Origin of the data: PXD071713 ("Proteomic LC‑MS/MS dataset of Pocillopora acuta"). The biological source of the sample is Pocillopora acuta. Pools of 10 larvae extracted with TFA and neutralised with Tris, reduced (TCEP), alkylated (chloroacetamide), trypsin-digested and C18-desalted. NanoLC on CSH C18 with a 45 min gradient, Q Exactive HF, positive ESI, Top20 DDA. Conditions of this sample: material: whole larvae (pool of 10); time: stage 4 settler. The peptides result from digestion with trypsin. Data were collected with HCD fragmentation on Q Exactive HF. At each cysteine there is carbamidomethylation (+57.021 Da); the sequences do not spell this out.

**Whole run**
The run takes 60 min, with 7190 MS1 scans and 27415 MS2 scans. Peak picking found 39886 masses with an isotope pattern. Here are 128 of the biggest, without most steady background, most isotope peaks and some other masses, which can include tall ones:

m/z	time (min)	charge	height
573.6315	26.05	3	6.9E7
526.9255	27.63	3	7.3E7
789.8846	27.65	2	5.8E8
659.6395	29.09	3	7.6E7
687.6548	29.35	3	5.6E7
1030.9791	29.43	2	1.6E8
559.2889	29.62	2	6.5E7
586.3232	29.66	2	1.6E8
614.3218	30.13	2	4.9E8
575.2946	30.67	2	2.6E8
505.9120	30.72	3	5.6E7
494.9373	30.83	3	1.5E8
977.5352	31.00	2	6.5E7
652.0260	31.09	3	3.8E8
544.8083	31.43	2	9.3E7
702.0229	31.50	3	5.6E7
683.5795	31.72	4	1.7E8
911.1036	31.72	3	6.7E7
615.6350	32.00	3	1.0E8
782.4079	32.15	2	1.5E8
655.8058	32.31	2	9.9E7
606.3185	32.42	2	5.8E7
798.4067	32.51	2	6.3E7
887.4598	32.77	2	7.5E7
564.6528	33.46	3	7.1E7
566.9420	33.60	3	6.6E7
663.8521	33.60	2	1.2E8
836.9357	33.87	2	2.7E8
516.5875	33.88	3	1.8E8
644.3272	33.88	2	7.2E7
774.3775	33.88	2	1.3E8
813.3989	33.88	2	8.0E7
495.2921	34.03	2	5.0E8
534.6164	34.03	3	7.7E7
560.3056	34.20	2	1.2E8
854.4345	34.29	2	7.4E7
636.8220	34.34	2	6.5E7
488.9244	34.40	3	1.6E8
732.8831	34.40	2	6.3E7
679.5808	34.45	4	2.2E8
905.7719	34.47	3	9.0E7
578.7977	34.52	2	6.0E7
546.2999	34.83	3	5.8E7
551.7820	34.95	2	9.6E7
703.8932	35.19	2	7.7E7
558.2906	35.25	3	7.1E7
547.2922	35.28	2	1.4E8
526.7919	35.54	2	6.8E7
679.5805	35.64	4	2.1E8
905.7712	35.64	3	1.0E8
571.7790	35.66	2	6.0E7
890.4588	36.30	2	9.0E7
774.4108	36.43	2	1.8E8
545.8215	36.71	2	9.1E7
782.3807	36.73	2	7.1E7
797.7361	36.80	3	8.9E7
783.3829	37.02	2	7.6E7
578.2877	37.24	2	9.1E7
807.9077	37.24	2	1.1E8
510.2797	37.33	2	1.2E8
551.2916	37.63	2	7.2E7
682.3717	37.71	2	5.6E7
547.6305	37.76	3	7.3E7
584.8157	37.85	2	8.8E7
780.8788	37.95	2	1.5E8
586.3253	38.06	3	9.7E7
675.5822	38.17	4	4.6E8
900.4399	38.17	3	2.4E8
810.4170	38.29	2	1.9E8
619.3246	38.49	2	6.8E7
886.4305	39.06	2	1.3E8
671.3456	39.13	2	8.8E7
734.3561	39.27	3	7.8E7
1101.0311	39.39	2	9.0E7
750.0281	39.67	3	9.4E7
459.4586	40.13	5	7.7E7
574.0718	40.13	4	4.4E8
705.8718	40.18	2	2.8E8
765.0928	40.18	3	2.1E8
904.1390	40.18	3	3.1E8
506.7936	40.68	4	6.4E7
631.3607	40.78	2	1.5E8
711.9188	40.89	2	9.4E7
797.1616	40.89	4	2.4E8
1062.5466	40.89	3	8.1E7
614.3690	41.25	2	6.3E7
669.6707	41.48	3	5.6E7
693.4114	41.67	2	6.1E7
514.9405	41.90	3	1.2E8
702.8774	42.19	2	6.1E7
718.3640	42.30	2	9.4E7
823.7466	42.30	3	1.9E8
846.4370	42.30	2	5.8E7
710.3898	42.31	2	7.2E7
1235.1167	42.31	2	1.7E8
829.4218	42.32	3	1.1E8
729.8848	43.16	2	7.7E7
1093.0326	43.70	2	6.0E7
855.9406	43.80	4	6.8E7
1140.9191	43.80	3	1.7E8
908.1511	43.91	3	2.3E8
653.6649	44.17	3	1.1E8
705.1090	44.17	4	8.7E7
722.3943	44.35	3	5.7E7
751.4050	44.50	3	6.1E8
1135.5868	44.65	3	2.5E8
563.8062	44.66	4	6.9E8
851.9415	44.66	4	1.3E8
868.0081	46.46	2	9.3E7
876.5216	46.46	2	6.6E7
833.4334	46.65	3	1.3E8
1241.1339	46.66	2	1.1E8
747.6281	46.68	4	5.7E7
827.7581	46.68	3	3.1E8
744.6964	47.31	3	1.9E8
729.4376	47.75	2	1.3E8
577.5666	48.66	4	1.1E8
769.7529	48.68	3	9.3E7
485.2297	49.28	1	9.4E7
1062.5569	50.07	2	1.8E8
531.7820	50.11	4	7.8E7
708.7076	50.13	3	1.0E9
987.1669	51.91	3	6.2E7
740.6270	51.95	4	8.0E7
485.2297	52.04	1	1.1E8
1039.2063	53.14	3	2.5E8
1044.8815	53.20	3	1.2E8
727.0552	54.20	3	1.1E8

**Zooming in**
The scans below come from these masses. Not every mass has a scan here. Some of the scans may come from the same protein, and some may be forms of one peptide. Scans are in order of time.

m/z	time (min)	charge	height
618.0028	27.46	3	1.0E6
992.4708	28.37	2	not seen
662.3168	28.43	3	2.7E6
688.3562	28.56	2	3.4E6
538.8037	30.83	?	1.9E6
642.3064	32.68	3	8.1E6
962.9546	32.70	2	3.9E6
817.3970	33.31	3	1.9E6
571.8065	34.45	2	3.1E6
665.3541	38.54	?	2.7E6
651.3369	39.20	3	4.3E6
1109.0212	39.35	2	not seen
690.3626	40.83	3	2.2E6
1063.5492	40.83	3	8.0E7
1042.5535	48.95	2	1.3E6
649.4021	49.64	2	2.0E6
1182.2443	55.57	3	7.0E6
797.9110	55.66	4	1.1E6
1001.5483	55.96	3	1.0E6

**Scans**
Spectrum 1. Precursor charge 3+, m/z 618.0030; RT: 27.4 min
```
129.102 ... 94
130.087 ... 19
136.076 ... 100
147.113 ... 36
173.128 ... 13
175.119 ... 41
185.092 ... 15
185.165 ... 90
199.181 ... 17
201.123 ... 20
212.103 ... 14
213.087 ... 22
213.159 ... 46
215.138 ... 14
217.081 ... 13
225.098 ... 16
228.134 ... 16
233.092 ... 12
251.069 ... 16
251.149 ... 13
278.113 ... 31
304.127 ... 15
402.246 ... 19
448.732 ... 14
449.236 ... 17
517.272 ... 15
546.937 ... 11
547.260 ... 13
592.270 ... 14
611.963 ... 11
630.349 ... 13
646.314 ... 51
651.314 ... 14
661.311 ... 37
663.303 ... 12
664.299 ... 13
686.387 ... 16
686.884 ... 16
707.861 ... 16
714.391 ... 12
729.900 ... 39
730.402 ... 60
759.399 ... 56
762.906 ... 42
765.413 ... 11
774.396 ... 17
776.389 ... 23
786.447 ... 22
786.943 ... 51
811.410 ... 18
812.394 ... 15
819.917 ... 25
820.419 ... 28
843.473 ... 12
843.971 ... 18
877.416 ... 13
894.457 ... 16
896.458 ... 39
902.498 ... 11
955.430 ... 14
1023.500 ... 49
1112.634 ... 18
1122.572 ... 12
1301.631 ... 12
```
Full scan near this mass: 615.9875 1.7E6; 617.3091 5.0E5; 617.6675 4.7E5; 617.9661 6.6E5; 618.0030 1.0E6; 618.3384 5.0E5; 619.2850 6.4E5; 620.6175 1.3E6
Leading candidate: VLNPNSNPIKLPDASSGK as its M+1 isotope
Probability: 85%
Alternative assignments: VLN[Deamidated]PNSNPIKLPDASSGK - 10%
The extra dalton could be deamidation or an isotope peak.
Protein: Aldehyde dehydrogenase domain-containing protein (pdam_00003269, A0A3M6TIC1, Pocillopora damicornis)
Fragment ions, assuming the first:
y1-H2O: 129.102
y1-NH3: 130.087
y1: 147.113
a2: 185.165
b2: 213.159
y5: 449.236
y7: 661.311
y14^2: 714.391
y15^2: 762.906
y8: 774.396
y16-NH3^2: 811.410
y16^2: 819.917
y16^2 iso1: 820.419
y9: 902.498
y11: 1112.634

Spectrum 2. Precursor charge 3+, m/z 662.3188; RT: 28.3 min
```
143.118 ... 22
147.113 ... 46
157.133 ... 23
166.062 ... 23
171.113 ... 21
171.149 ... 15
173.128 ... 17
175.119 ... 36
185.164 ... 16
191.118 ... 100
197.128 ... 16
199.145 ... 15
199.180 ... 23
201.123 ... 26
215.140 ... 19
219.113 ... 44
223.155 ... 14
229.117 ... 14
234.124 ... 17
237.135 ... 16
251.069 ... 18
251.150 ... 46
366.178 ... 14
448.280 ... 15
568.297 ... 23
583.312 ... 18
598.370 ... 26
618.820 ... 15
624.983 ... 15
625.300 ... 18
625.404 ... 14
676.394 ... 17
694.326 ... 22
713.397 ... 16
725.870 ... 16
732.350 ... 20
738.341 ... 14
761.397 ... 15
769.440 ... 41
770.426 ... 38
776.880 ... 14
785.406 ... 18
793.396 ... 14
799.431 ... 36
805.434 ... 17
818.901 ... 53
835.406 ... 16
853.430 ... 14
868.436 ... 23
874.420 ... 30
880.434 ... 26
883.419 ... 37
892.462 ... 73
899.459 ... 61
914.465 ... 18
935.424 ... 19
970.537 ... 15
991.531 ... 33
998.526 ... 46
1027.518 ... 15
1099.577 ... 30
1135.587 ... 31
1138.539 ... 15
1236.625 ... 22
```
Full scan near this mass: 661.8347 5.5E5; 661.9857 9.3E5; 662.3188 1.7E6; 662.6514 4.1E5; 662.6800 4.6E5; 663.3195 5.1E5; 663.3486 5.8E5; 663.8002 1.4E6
Leading candidate: AFEGEDVTHVEGDVNPIR as its M+1 isotope
Probability: 99%
Protein: Obg-like ATPase 1 (PMEA_00015778, A0AAU9X2T2, Pocillopora meandrina)
Fragment ions:
y1: 175.119
a2: 191.118
b2: 219.113
int(HVE): 366.178
y10^2: 568.297
y5: 598.370
y11^2: 618.820
y6: 713.397
y13^2: 725.870
y15^2: 818.901
y16-H2O^2: 874.420
y16^2: 883.419
y8: 899.459
y9: 998.526
y10: 1135.587
y11: 1236.625

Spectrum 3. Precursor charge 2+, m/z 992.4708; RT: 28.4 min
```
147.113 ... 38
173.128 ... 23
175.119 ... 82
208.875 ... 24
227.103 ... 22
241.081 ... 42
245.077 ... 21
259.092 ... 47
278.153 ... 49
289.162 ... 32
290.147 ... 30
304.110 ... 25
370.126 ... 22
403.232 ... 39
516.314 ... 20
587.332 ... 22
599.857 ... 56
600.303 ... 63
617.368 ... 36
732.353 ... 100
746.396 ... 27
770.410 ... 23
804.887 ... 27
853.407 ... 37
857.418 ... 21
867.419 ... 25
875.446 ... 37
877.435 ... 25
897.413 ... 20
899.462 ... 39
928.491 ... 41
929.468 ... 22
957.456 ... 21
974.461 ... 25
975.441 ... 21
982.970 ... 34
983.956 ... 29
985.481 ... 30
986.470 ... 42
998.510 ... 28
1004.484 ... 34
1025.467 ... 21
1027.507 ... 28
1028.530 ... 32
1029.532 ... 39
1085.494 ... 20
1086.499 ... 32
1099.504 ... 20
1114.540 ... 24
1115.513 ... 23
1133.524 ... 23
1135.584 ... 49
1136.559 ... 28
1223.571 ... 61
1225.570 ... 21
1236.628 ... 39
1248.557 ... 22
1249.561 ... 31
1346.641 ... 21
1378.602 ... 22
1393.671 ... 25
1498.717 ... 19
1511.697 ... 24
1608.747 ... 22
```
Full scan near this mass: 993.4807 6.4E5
Leading candidate: AFEGEDVTHVEGDVNPIR
Probability: 90%
Alternative assignments: YGGPPPNWEGPVPGTGGSEK as its M+1 isotope - 5%
Another sequence also explains some of the peaks.
Protein: Obg-like ATPase 1 (PMEA_00015778, A0AAU9X2T2, Pocillopora meandrina)
Fragment ions, assuming the first:
y1: 175.119
y7: 770.410
y8: 899.462
p-NH3^2: 983.956
y9: 998.510
b10: 1085.494
y10: 1135.584
y11: 1236.628

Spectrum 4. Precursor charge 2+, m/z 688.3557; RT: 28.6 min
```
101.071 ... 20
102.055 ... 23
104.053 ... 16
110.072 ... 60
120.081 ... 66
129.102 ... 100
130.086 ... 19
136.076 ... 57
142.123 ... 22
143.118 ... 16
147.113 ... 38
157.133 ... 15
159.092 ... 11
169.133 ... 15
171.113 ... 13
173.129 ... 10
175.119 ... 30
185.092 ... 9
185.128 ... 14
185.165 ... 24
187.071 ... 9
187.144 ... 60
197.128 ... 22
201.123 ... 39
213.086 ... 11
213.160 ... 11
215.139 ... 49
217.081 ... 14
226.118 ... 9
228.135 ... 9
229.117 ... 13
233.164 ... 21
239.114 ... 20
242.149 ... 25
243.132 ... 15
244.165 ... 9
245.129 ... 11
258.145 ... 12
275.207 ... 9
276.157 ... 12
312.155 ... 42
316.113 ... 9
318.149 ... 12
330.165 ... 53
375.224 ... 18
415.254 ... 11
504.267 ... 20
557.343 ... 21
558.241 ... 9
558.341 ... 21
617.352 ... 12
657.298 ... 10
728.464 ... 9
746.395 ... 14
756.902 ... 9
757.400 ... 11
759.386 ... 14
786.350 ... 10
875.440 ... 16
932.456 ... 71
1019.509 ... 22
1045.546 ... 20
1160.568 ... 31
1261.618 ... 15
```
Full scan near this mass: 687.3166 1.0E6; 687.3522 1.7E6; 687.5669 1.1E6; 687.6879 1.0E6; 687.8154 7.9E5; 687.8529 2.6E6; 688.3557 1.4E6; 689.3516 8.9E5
Leading candidate: ITDIGEEIEVEK as its M+1 isotope
Probability: 99%
Protein: Peptidase S1 domain-containing protein (pdam_00016943, A0A3M6TQI3, Pocillopora damicornis)
Fragment ions:
immonium E: 102.055
y1-H2O: 129.102
y1-NH3: 130.086
y1: 147.113
a2: 187.144
b2-H2O: 197.128
b2: 215.139
y2-H2O: 258.145
y2: 276.157
b3-H2O: 312.155
int(GEE): 316.113
b3: 330.165
y3: 375.224
y4: 504.267
y5: 617.352
y6: 746.395
y7: 875.440
y8: 932.456
y9: 1045.546
y10: 1160.568
y11: 1261.618

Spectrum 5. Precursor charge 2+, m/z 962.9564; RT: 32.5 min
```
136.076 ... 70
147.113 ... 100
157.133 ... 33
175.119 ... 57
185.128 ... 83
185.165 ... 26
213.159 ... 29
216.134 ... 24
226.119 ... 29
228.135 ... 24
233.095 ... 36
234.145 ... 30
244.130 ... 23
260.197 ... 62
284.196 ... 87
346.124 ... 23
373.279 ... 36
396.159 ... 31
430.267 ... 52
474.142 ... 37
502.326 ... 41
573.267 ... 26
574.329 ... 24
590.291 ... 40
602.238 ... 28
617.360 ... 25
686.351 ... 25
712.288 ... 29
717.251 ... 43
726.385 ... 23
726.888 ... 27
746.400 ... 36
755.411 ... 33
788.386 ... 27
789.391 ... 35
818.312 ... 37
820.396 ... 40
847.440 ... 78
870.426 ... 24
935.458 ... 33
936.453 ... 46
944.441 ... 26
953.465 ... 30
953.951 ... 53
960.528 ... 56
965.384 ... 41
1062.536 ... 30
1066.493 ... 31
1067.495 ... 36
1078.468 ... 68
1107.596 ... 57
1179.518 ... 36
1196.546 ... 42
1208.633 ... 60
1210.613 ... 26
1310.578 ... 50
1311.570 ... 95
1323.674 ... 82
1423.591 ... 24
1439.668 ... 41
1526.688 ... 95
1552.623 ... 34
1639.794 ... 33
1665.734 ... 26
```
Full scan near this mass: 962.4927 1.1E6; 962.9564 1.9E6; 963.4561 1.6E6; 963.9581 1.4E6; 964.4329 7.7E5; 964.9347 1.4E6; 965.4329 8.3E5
Leading candidate: AGDDDKDTFLTEDELIK
Probability: 99%
Protein: EF-hand domain-containing protein (pdam_00000854, A0A3M6TVG3, Pocillopora damicornis)
Fragment ions:
y1: 147.113
y2: 260.197
int(TED): 346.124
y3: 373.279
b5: 474.142
y4: 502.326
b6: 602.238
y5: 617.360
b13^2: 712.288
y12^2: 726.385
y12^2 iso1: 726.888
y6: 746.400
b8: 818.312
y7: 847.440
p-H2O^2: 953.951
y8: 960.528
b9: 965.384
b10: 1078.468
y9: 1107.596
b11: 1179.518
y10: 1208.633
y11: 1323.674
b13: 1423.591
b14: 1552.623
b15: 1665.734

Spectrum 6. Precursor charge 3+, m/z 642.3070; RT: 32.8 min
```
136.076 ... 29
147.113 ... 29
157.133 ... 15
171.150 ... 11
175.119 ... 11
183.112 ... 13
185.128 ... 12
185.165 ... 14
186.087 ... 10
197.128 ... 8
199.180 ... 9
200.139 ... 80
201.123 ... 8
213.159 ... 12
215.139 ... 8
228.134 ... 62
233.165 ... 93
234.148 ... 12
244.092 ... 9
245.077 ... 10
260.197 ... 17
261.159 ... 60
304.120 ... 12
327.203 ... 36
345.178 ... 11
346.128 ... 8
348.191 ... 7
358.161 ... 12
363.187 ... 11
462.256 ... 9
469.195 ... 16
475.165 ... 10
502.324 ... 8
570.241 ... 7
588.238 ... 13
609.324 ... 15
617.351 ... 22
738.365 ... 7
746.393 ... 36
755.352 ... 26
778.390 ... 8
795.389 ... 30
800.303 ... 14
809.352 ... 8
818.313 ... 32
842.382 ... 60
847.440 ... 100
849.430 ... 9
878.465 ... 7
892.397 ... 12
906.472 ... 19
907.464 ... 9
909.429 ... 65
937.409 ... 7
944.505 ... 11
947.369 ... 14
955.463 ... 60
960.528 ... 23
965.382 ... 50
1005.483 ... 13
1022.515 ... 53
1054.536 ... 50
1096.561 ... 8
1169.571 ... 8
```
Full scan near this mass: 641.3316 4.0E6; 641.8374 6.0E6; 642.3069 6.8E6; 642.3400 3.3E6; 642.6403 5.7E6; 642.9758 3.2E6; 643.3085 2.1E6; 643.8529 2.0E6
The same neutral mass as scan 5, at another charge and at about the same time. The peaks in common include scan 5's b9, y1, y2, y4, y5, y6, y7 and y8.
Leading candidate: AGDDDKDTFLTEDELIK
Probability: 99%
Protein: EF-hand domain-containing protein (pdam_00000854, A0A3M6TVG3, Pocillopora damicornis)
Fragment ions:
y1: 147.113
b3: 244.092
y2: 260.197
int(KDT): 345.178
int(DEL): 358.161
int(TEDE): 475.165
y4: 502.324
y5: 617.351
y6: 746.393
b8-H2O: 800.303
b8: 818.313
y7: 847.440
b9-H2O: 947.369
y8: 960.528
b9: 965.382

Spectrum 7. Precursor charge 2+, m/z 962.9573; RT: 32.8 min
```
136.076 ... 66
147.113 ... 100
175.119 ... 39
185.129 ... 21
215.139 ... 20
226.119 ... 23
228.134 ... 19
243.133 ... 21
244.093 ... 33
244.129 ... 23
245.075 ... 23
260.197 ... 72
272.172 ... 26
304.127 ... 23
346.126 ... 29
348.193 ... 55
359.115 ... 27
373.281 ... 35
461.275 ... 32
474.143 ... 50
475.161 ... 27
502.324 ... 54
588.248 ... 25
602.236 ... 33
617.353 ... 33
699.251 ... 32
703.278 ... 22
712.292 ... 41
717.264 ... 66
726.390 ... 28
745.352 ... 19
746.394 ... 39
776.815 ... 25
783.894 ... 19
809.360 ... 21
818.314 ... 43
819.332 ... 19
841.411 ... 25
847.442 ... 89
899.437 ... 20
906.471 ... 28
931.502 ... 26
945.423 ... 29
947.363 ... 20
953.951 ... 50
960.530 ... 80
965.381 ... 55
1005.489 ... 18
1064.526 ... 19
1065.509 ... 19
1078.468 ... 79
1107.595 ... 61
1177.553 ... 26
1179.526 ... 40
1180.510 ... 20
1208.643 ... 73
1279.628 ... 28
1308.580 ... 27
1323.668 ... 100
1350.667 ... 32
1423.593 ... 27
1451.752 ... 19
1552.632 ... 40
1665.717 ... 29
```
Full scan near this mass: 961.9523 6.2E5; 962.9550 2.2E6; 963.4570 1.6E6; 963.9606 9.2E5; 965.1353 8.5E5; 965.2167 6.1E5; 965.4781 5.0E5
Same neutral mass as scan 6, in a different charge state and at about the same time. Recurring here: scan 6's b9, y1, y2, y4, y5, y6, y7 and y8.
Leading candidate: AGDDDKDTFLTEDELIK
Probability: 99%
Protein: EF-hand domain-containing protein (pdam_00000854, A0A3M6TVG3, Pocillopora damicornis)
Fragment ions:
y1: 147.113
int(LT): 215.139
int(EL): 243.133
b3: 244.093
int(DK): 244.129
int(ED): 245.075
y2: 260.197
int(TED): 346.126
b4: 359.115
y3: 373.281
b5: 474.143
y4: 502.324
b6: 602.236
y5: 617.353
b7-H2O: 699.251
b13-H2O^2: 703.278
b13^2: 712.292
b7: 717.264
y12^2: 726.390
y6: 746.394
b14^2: 776.815
y13^2: 783.894
b8: 818.314
y14^2: 841.411
y7: 847.442
b9-H2O: 947.363
p-H2O^2: 953.951
y8: 960.530
b9: 965.381
b10: 1078.468
y9: 1107.595
b11: 1179.526
y10: 1208.643
b12: 1308.580
y11: 1323.668
b13: 1423.593
y12: 1451.752
b14: 1552.632
b15: 1665.717

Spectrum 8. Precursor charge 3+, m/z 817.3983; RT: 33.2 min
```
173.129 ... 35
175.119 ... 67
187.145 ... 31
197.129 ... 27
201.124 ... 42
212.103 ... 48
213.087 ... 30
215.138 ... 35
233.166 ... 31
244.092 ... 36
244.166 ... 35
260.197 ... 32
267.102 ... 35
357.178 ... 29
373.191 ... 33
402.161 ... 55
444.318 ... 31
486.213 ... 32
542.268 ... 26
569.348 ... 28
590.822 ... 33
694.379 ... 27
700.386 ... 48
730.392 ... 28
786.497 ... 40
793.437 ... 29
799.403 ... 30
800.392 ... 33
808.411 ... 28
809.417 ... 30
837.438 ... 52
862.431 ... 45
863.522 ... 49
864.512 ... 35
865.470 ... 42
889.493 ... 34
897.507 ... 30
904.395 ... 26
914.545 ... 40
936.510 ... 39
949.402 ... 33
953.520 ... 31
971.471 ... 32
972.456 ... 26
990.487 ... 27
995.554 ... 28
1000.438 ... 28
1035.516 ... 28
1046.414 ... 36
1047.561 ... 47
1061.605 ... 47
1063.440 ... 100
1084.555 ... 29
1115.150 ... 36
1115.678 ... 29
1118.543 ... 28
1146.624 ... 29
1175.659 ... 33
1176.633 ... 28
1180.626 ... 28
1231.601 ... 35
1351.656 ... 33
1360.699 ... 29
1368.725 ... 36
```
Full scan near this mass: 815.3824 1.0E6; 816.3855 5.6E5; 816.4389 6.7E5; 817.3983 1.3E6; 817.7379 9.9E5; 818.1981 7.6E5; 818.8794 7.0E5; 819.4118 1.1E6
Leading candidate: KFEHEDYNPNNFQNDIALLK as its M+1 isotope
Probability: 70%
Alternative assignments: KFEHEDYNPDNFQNDIALLK - 20%
Another sequence also explains some of the peaks.
Fragment ions, assuming the first:
y3^2: 187.145
y2: 260.197
y4: 444.318
b4: 542.268
y8-NH3: 897.507
y8: 914.545
b7: 949.402
b8-NH3: 1046.414
y9: 1061.605
b8: 1063.440
y10: 1175.659
y12-H2O: 1368.725

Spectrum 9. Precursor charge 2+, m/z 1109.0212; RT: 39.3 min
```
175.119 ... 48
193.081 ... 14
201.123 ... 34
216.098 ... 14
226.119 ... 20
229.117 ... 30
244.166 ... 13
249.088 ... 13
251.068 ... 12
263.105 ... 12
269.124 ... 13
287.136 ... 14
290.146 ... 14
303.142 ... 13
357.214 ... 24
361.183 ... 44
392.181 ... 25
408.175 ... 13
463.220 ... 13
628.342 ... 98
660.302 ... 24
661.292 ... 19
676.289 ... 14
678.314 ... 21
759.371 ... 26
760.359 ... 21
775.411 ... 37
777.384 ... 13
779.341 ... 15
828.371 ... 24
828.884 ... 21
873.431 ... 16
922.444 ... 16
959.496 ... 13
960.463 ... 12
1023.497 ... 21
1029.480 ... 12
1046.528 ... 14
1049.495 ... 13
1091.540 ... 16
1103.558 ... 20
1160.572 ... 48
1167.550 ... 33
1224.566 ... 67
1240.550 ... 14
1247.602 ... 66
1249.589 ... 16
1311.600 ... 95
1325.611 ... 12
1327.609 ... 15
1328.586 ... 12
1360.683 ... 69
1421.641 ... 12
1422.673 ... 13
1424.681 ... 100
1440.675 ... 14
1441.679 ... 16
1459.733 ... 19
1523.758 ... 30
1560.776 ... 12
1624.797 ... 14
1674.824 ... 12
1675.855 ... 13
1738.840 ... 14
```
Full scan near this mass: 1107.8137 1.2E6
Leading candidate: DLYANTVLSGGSTMYPGISDR
Probability: 90%
Protein: a variant or close relative of Actin, cytoplasmic (pdam_00019851, A0A3M6TK64, Pocillopora damicornis)
Fragment ions:
y1: 175.119
a2: 201.123
b2: 229.117
int(ANT-H2O): 269.124
int(ANT): 287.136
y2: 290.146
int(VLSG): 357.214
b3: 392.181
b4: 463.220
b6-H2O: 660.302
b6-NH3: 661.292
b6: 678.314
b7-H2O: 759.371
b7-NH3: 760.359
b7: 777.384
b8-NH3: 873.431
b9-H2O: 959.496
b9-NH3: 960.463
b11: 1091.540
b12-H2O: 1160.572
y12: 1240.550
y13: 1327.609
y14-H2O: 1422.673
y14: 1440.675
y14 iso1: 1441.679

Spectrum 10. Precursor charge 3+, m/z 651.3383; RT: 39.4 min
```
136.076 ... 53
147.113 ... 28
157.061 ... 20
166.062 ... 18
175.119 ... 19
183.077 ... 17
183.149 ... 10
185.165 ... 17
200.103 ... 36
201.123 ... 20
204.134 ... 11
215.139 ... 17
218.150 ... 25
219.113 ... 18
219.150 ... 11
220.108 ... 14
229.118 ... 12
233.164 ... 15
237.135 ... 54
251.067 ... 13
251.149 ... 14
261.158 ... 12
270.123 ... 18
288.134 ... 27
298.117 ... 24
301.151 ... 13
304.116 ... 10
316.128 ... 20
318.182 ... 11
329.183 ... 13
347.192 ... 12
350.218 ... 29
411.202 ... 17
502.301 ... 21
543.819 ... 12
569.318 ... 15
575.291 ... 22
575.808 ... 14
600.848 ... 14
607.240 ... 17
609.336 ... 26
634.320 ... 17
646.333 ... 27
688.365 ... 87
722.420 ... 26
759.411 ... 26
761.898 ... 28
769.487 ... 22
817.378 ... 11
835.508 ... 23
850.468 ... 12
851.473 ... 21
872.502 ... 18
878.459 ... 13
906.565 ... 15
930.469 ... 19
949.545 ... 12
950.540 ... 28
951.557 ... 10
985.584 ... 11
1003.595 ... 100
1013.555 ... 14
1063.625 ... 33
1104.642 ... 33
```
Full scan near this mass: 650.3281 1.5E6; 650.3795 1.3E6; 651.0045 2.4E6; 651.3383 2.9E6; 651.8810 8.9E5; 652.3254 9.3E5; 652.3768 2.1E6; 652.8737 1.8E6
Leading candidate: EWIFPGAHEDPILVEAK as its M+1 isotope
Probability: 99%
Protein: EF-hand domain-containing protein (pdam_00000854, A0A3M6TVG3, Pocillopora damicornis)
Fragment ions:
y1: 147.113
y2-NH3: 201.123
y2: 218.150
a2: 288.134
b2-H2O: 298.117
b2: 316.128
y3-H2O: 329.183
y3: 347.192
b3-H2O: 411.202
y10^2: 575.808
y13^2: 688.365
y14^2: 761.898
y7: 769.487
y9: 1013.555

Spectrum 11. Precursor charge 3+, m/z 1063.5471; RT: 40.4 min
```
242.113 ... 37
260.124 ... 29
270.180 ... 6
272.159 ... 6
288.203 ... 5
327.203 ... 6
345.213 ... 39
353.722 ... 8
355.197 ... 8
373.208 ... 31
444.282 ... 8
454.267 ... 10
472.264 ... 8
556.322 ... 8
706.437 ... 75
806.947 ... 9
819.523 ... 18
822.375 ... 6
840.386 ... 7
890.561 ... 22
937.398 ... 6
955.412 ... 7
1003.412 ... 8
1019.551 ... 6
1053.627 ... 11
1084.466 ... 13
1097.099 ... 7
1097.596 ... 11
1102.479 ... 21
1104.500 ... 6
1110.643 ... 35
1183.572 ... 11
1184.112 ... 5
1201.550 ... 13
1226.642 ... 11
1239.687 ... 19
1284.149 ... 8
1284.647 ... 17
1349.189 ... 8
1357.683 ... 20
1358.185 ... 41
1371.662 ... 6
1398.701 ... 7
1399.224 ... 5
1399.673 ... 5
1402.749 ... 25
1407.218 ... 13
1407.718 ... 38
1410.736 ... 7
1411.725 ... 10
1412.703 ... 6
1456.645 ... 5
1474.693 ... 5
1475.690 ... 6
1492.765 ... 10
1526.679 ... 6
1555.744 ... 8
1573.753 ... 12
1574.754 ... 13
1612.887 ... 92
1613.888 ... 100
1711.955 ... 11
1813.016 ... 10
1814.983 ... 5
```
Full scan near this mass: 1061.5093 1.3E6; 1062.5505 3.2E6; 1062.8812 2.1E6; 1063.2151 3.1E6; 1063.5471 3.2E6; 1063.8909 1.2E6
Leading candidate: IMFETFNSPATHTVPIYEGYALPHAIIR
Probability: 90%
Protein: a variant or close relative of Actin, cytoplasmic (pdam_00019851, A0A3M6TK64, Pocillopora damicornis)
Fragment ions:
y2: 288.203
y6-NH3^2: 345.213
y6^2: 353.722
y6: 706.437
y14^2: 806.947
y7: 819.523
y8: 890.561
y9: 1053.627
y10: 1110.643
y11: 1239.687
y25^2: 1399.224
y12: 1402.749
y14: 1612.887
y14 iso1: 1613.888
y15: 1711.955
y16: 1813.016

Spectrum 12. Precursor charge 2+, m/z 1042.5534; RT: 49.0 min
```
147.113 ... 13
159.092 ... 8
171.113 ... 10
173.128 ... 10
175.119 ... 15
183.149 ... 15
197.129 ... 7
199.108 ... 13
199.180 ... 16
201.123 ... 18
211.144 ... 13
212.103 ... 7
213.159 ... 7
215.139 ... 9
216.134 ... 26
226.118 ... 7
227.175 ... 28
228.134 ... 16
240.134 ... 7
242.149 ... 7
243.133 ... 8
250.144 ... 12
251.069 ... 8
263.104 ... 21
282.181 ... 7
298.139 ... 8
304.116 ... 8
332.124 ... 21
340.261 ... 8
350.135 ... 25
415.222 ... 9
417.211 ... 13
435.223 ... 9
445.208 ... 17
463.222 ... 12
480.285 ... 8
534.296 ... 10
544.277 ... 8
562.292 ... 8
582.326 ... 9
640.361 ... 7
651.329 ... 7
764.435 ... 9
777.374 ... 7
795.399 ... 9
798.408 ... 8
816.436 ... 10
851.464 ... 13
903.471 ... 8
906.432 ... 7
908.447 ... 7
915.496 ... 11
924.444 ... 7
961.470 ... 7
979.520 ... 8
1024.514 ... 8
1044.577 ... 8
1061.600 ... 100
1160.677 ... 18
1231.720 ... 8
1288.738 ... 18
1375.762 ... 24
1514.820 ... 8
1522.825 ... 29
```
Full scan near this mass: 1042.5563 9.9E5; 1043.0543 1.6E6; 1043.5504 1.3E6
Leading candidate: FDSLVFSGAVPLSGNLSFVK
Probability: 99%
Protein: D-3-phosphoglycerate dehydrogenase (pdam_00017210, A0A3M6U9J2, Pocillopora damicornis)
Fragment ions:
y1: 147.113
int(AV): 171.113
int(SL-CO): 173.128
int(PL-CO): 183.149
int(VP): 197.129
int(SL): 201.123
int(PL): 211.144
int(LV): 213.159
int(NL): 228.134
b2: 263.104
b3-H2O: 332.124
b3: 350.135
int(DSLV): 415.222
a4: 435.223
b4-H2O: 445.208
b4: 463.222
y4: 480.285
a5: 534.296
b5-H2O: 544.277
b5: 562.292
int(PLSGNL): 582.326
y7: 764.435
y8: 851.464
b9-H2O: 906.432
b9: 924.444
y10-NH3: 1044.577
y10: 1061.600
y11: 1160.677
y12: 1231.720
y13: 1288.738
y14: 1375.762
y15: 1522.825

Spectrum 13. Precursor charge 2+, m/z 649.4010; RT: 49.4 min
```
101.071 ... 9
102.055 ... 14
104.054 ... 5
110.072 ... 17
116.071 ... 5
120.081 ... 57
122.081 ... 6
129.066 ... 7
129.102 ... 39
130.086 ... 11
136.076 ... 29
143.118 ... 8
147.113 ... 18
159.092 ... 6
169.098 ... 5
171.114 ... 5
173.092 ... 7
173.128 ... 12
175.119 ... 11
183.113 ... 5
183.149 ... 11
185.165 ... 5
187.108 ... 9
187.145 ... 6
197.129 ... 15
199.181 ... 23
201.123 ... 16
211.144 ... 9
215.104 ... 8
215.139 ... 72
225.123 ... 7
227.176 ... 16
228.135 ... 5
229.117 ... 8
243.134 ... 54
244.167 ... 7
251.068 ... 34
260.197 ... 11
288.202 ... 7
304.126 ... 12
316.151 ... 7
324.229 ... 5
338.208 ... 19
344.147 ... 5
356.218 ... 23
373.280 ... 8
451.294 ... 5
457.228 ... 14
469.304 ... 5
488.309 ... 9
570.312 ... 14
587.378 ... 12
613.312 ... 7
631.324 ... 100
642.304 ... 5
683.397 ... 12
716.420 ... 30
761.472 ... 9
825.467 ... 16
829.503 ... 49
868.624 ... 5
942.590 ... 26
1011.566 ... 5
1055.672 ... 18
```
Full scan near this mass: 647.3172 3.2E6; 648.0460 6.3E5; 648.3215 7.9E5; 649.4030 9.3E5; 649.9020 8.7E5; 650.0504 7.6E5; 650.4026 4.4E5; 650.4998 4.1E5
Leading candidate: EILLLEVDLIK
Probability: 99%
Protein: Endothelin-converting enzyme 1 (pdam_00005228, A0A3M6T4Y7, Pocillopora damicornis)
Fragment ions:
a1: 102.055
y1-H2O: 129.102
y1-NH3: 130.086
y1: 147.113
a2: 215.139
b2-H2O: 225.123
b2: 243.134
y2: 260.197
b3-H2O: 338.208
int(EVD): 344.147
b3: 356.218
y3: 373.280
b4-H2O: 451.294
int(LEVD): 457.228
b4: 469.304
y4: 488.309
y5: 587.378
y6: 716.420
y7: 829.503
y8: 942.590
y9: 1055.672

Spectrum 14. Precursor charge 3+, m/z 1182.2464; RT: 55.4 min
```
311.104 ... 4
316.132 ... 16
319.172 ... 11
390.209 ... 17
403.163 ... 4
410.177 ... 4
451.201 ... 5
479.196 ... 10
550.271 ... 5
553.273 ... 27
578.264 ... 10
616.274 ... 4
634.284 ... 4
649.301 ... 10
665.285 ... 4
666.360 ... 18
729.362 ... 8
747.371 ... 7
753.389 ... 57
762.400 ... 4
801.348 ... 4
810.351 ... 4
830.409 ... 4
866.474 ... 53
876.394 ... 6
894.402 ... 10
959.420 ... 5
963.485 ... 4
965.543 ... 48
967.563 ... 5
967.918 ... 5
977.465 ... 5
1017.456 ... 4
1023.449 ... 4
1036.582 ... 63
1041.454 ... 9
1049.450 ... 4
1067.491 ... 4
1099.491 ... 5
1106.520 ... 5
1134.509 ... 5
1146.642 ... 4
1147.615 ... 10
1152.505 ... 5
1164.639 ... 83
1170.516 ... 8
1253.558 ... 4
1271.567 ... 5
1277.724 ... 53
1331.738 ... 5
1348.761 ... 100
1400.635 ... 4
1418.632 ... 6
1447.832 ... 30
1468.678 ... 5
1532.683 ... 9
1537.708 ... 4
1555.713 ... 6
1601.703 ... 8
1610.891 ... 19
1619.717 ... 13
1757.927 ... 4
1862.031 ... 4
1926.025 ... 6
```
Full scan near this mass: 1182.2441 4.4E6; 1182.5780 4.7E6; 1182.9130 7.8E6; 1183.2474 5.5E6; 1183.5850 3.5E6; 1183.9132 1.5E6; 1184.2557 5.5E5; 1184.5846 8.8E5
Leading candidate: EKM[Dioxidation]TQIMFETFNSPAM[Oxidation]YVAIQAVLSLYASGR
Probability: 80%
Alternative assignments: EKMTQIM[Dioxidation]FETFNSPAM[Oxidation]YVAIQAVLSLYASGR - 10%
Localization is not certain.
Protein: Actin, cytoplasmic (pdam_00019851, A0A3M6TK64, Pocillopora damicornis)
Fragment ions, assuming the first:
int(M[Oxidation]Y): 311.104
int(PAM[Oxidation]): 316.132
y3: 319.172
y4: 390.209
b3-H2O: 403.163
int(M[Oxidation]YV): 410.177
int(PAM[Oxidation]Y): 479.196
y5: 553.273
int(PAM[Oxidation]YV): 578.264
int(PAM[Oxidation]YVA): 649.301
y6: 666.360
y7: 753.389
b13-H2O^2: 801.348
b13^2: 810.351
y8: 866.474
b7-H2O: 876.394
b7: 894.402
b16-NH3^2: 959.420
y9: 965.543
b16^2: 967.918
y10: 1036.582
b17^2: 1049.450
b19^2: 1134.509
y11-H2O: 1146.642
y11-NH3: 1147.615
b9-H2O: 1152.505
y11: 1164.639
b9: 1170.516
b10-H2O: 1253.558
b10: 1271.567
y12: 1277.724
y13-NH3: 1331.738
y13: 1348.761
b11-H2O: 1400.635
b11: 1418.632
y14: 1447.832
b12: 1532.683
b13-H2O: 1601.703
y15: 1610.891
b13: 1619.717
y16: 1757.927
y18-CH4SO: 1862.031
y18: 1926.025

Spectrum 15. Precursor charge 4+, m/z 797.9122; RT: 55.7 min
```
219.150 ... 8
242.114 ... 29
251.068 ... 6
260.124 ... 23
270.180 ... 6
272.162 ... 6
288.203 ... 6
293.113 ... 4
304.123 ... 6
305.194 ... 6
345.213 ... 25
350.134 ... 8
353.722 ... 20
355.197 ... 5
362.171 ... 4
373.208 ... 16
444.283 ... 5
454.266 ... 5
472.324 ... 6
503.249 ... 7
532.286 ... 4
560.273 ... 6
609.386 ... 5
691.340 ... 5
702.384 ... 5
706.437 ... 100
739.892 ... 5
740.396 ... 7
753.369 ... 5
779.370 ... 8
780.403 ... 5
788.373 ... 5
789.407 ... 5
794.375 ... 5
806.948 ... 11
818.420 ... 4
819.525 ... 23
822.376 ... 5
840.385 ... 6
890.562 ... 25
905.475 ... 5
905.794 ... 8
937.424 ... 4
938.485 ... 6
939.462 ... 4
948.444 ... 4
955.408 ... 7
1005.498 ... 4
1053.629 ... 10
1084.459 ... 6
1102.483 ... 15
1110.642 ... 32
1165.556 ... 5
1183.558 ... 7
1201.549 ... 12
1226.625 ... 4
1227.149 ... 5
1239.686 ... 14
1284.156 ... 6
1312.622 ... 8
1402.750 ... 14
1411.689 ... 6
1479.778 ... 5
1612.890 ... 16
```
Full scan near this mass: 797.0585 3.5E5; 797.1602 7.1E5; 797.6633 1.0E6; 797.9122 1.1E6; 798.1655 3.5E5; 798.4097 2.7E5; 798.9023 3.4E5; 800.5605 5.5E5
Same neutral mass as scan 11, in a different charge state, but 15 min later. Recurring here: scan 11's y7, y8, y9, y10, y11, y12, y14 and y14^2.
Leading candidate: IMFETFNSPATHTVPIYEGYALPHAIIR
Probability: 99%
Protein: a variant or close relative of Actin, cytoplasmic (pdam_00019851, A0A3M6TK64, Pocillopora damicornis)
Fragment ions:
y2: 288.203
int(YE): 293.113
y5^2: 305.194
y6-NH3^2: 345.213
int(YEG): 350.134
y6^2: 353.722
y4: 472.324
int(PIYE): 503.249
int(PIYEG): 560.273
y5: 609.386
y6: 706.437
y20^3: 740.396
y14^2: 806.948
y7: 819.525
y8: 890.562
b27^3: 1005.498
y9: 1053.629
y10: 1110.642
y11: 1239.686
y23^2: 1284.156
y12: 1402.750
y14: 1612.890

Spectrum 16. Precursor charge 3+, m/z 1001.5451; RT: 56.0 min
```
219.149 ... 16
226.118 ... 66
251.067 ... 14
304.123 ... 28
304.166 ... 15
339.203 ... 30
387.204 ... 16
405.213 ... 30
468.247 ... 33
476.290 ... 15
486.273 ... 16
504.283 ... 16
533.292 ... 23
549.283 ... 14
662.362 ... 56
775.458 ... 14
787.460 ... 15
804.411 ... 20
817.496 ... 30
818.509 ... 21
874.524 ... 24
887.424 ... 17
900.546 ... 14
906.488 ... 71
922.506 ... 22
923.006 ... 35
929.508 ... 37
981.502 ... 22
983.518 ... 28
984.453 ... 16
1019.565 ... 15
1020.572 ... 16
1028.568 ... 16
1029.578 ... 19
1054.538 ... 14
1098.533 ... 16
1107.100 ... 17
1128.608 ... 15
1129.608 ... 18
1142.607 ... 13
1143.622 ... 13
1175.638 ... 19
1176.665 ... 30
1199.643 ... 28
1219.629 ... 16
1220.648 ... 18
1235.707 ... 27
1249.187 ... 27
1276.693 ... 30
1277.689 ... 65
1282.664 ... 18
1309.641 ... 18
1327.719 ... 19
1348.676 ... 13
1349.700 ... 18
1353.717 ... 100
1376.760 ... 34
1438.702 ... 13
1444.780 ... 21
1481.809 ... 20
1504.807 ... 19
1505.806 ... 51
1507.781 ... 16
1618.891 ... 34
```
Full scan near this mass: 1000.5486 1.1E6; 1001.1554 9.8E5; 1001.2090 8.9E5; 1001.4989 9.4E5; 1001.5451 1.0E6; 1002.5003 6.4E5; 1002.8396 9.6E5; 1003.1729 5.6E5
Leading candidate: SLFGVVNATFLADALKPQAQPWLSLGEK as its M+2 isotope
Probability: 90%
Protein: D-3-phosphoglycerate dehydrogenase (pdam_00017210, A0A3M6U9J2, Pocillopora damicornis)
Fragment ions:
int(FGV): 304.166
b4-H2O: 387.204
b4: 405.213
a5: 476.290
b5-H2O: 486.273
b5: 504.283
y5: 533.292
y8: 929.508
y20^2: 1107.100
y10: 1128.608
y10 iso1: 1129.608
y21^2: 1142.607
y22^2: 1199.643
y23^2: 1249.187
y12: 1353.717
y13: 1481.809

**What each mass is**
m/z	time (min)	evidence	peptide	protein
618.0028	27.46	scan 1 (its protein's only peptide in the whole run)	VLNPNSNPIKLPDASSGK as its M+1 isotope	Aldehyde dehydrogenase domain-containing protein (A0A3M6TIC1) (rests on one peptide)
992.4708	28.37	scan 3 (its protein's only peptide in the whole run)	AFEGEDVTHVEGDVNPIR	Obg-like ATPase 1 (A0AAU9X2T2) (rests on one peptide)
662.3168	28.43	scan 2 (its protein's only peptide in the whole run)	AFEGEDVTHVEGDVNPIR as its M+1 isotope	Obg-like ATPase 1 (A0AAU9X2T2) (rests on one peptide)
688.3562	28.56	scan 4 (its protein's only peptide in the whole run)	ITDIGEEIEVEK as its M+1 isotope	Peptidase S1 domain-containing protein (A0A3M6TQI3) (rests on one peptide)
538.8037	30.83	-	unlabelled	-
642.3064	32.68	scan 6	AGDDDKDTFLTEDELIK	EF-hand domain-containing protein (A0A3M6TVG3)
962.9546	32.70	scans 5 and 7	AGDDDKDTFLTEDELIK	EF-hand domain-containing protein (A0A3M6TVG3)
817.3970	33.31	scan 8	KFEHEDYNPNNFQNDIALLK as its M+1 isotope (uncertain)	-
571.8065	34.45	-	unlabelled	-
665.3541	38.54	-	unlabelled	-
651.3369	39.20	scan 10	EWIFPGAHEDPILVEAK as its M+1 isotope	EF-hand domain-containing protein (A0A3M6TVG3)
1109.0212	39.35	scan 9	DLYANTVLSGGSTMYPGISDR	a variant or close relative of Actin, cytoplasmic (A0A3M6TK64)
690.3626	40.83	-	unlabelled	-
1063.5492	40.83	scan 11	IMFETFNSPATHTVPIYEGYALPHAIIR	a variant or close relative of Actin, cytoplasmic (A0A3M6TK64)
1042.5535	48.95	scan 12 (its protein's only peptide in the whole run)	FDSLVFSGAVPLSGNLSFVK	D-3-phosphoglycerate dehydrogenase (A0A3M6U9J2) (rests on one peptide)
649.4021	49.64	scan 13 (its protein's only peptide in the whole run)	EILLLEVDLIK	Endothelin-converting enzyme 1 (A0A3M6T4Y7) (rests on one peptide)
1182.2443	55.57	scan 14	EKM[Dioxidation]TQIMFETFNSPAM[Oxidation]YVAIQAVLSLYASGR (site uncertain)	Actin, cytoplasmic (A0A3M6TK64)
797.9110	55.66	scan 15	IMFETFNSPATHTVPIYEGYALPHAIIR	a variant or close relative of Actin, cytoplasmic (A0A3M6TK64)
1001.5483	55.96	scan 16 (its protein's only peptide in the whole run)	SLFGVVNATFLADALKPQAQPWLSLGEK as its M+2 isotope	D-3-phosphoglycerate dehydrogenase (A0A3M6U9J2) (rests on one peptide)

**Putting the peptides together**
- Scans 5, 6, 7 and 10: 2 peptides of EF-hand domain-containing protein (pdam_00000854, A0A3M6TVG3, Pocillopora damicornis). These scans cover residues 289-305 and 310-326 of its 347 residues.
- Scans 9, 11, 14 and 15: 3 peptides of Actin, cytoplasmic (pdam_00019851, A0A3M6TK64, Pocillopora damicornis) or of its close relatives.
- Scans 12 and 16: 2 peptides of D-3-phosphoglycerate dehydrogenase (pdam_00017210, A0A3M6U9J2, Pocillopora damicornis). These scans cover residues 273-300 and 405-424 of its 475 residues.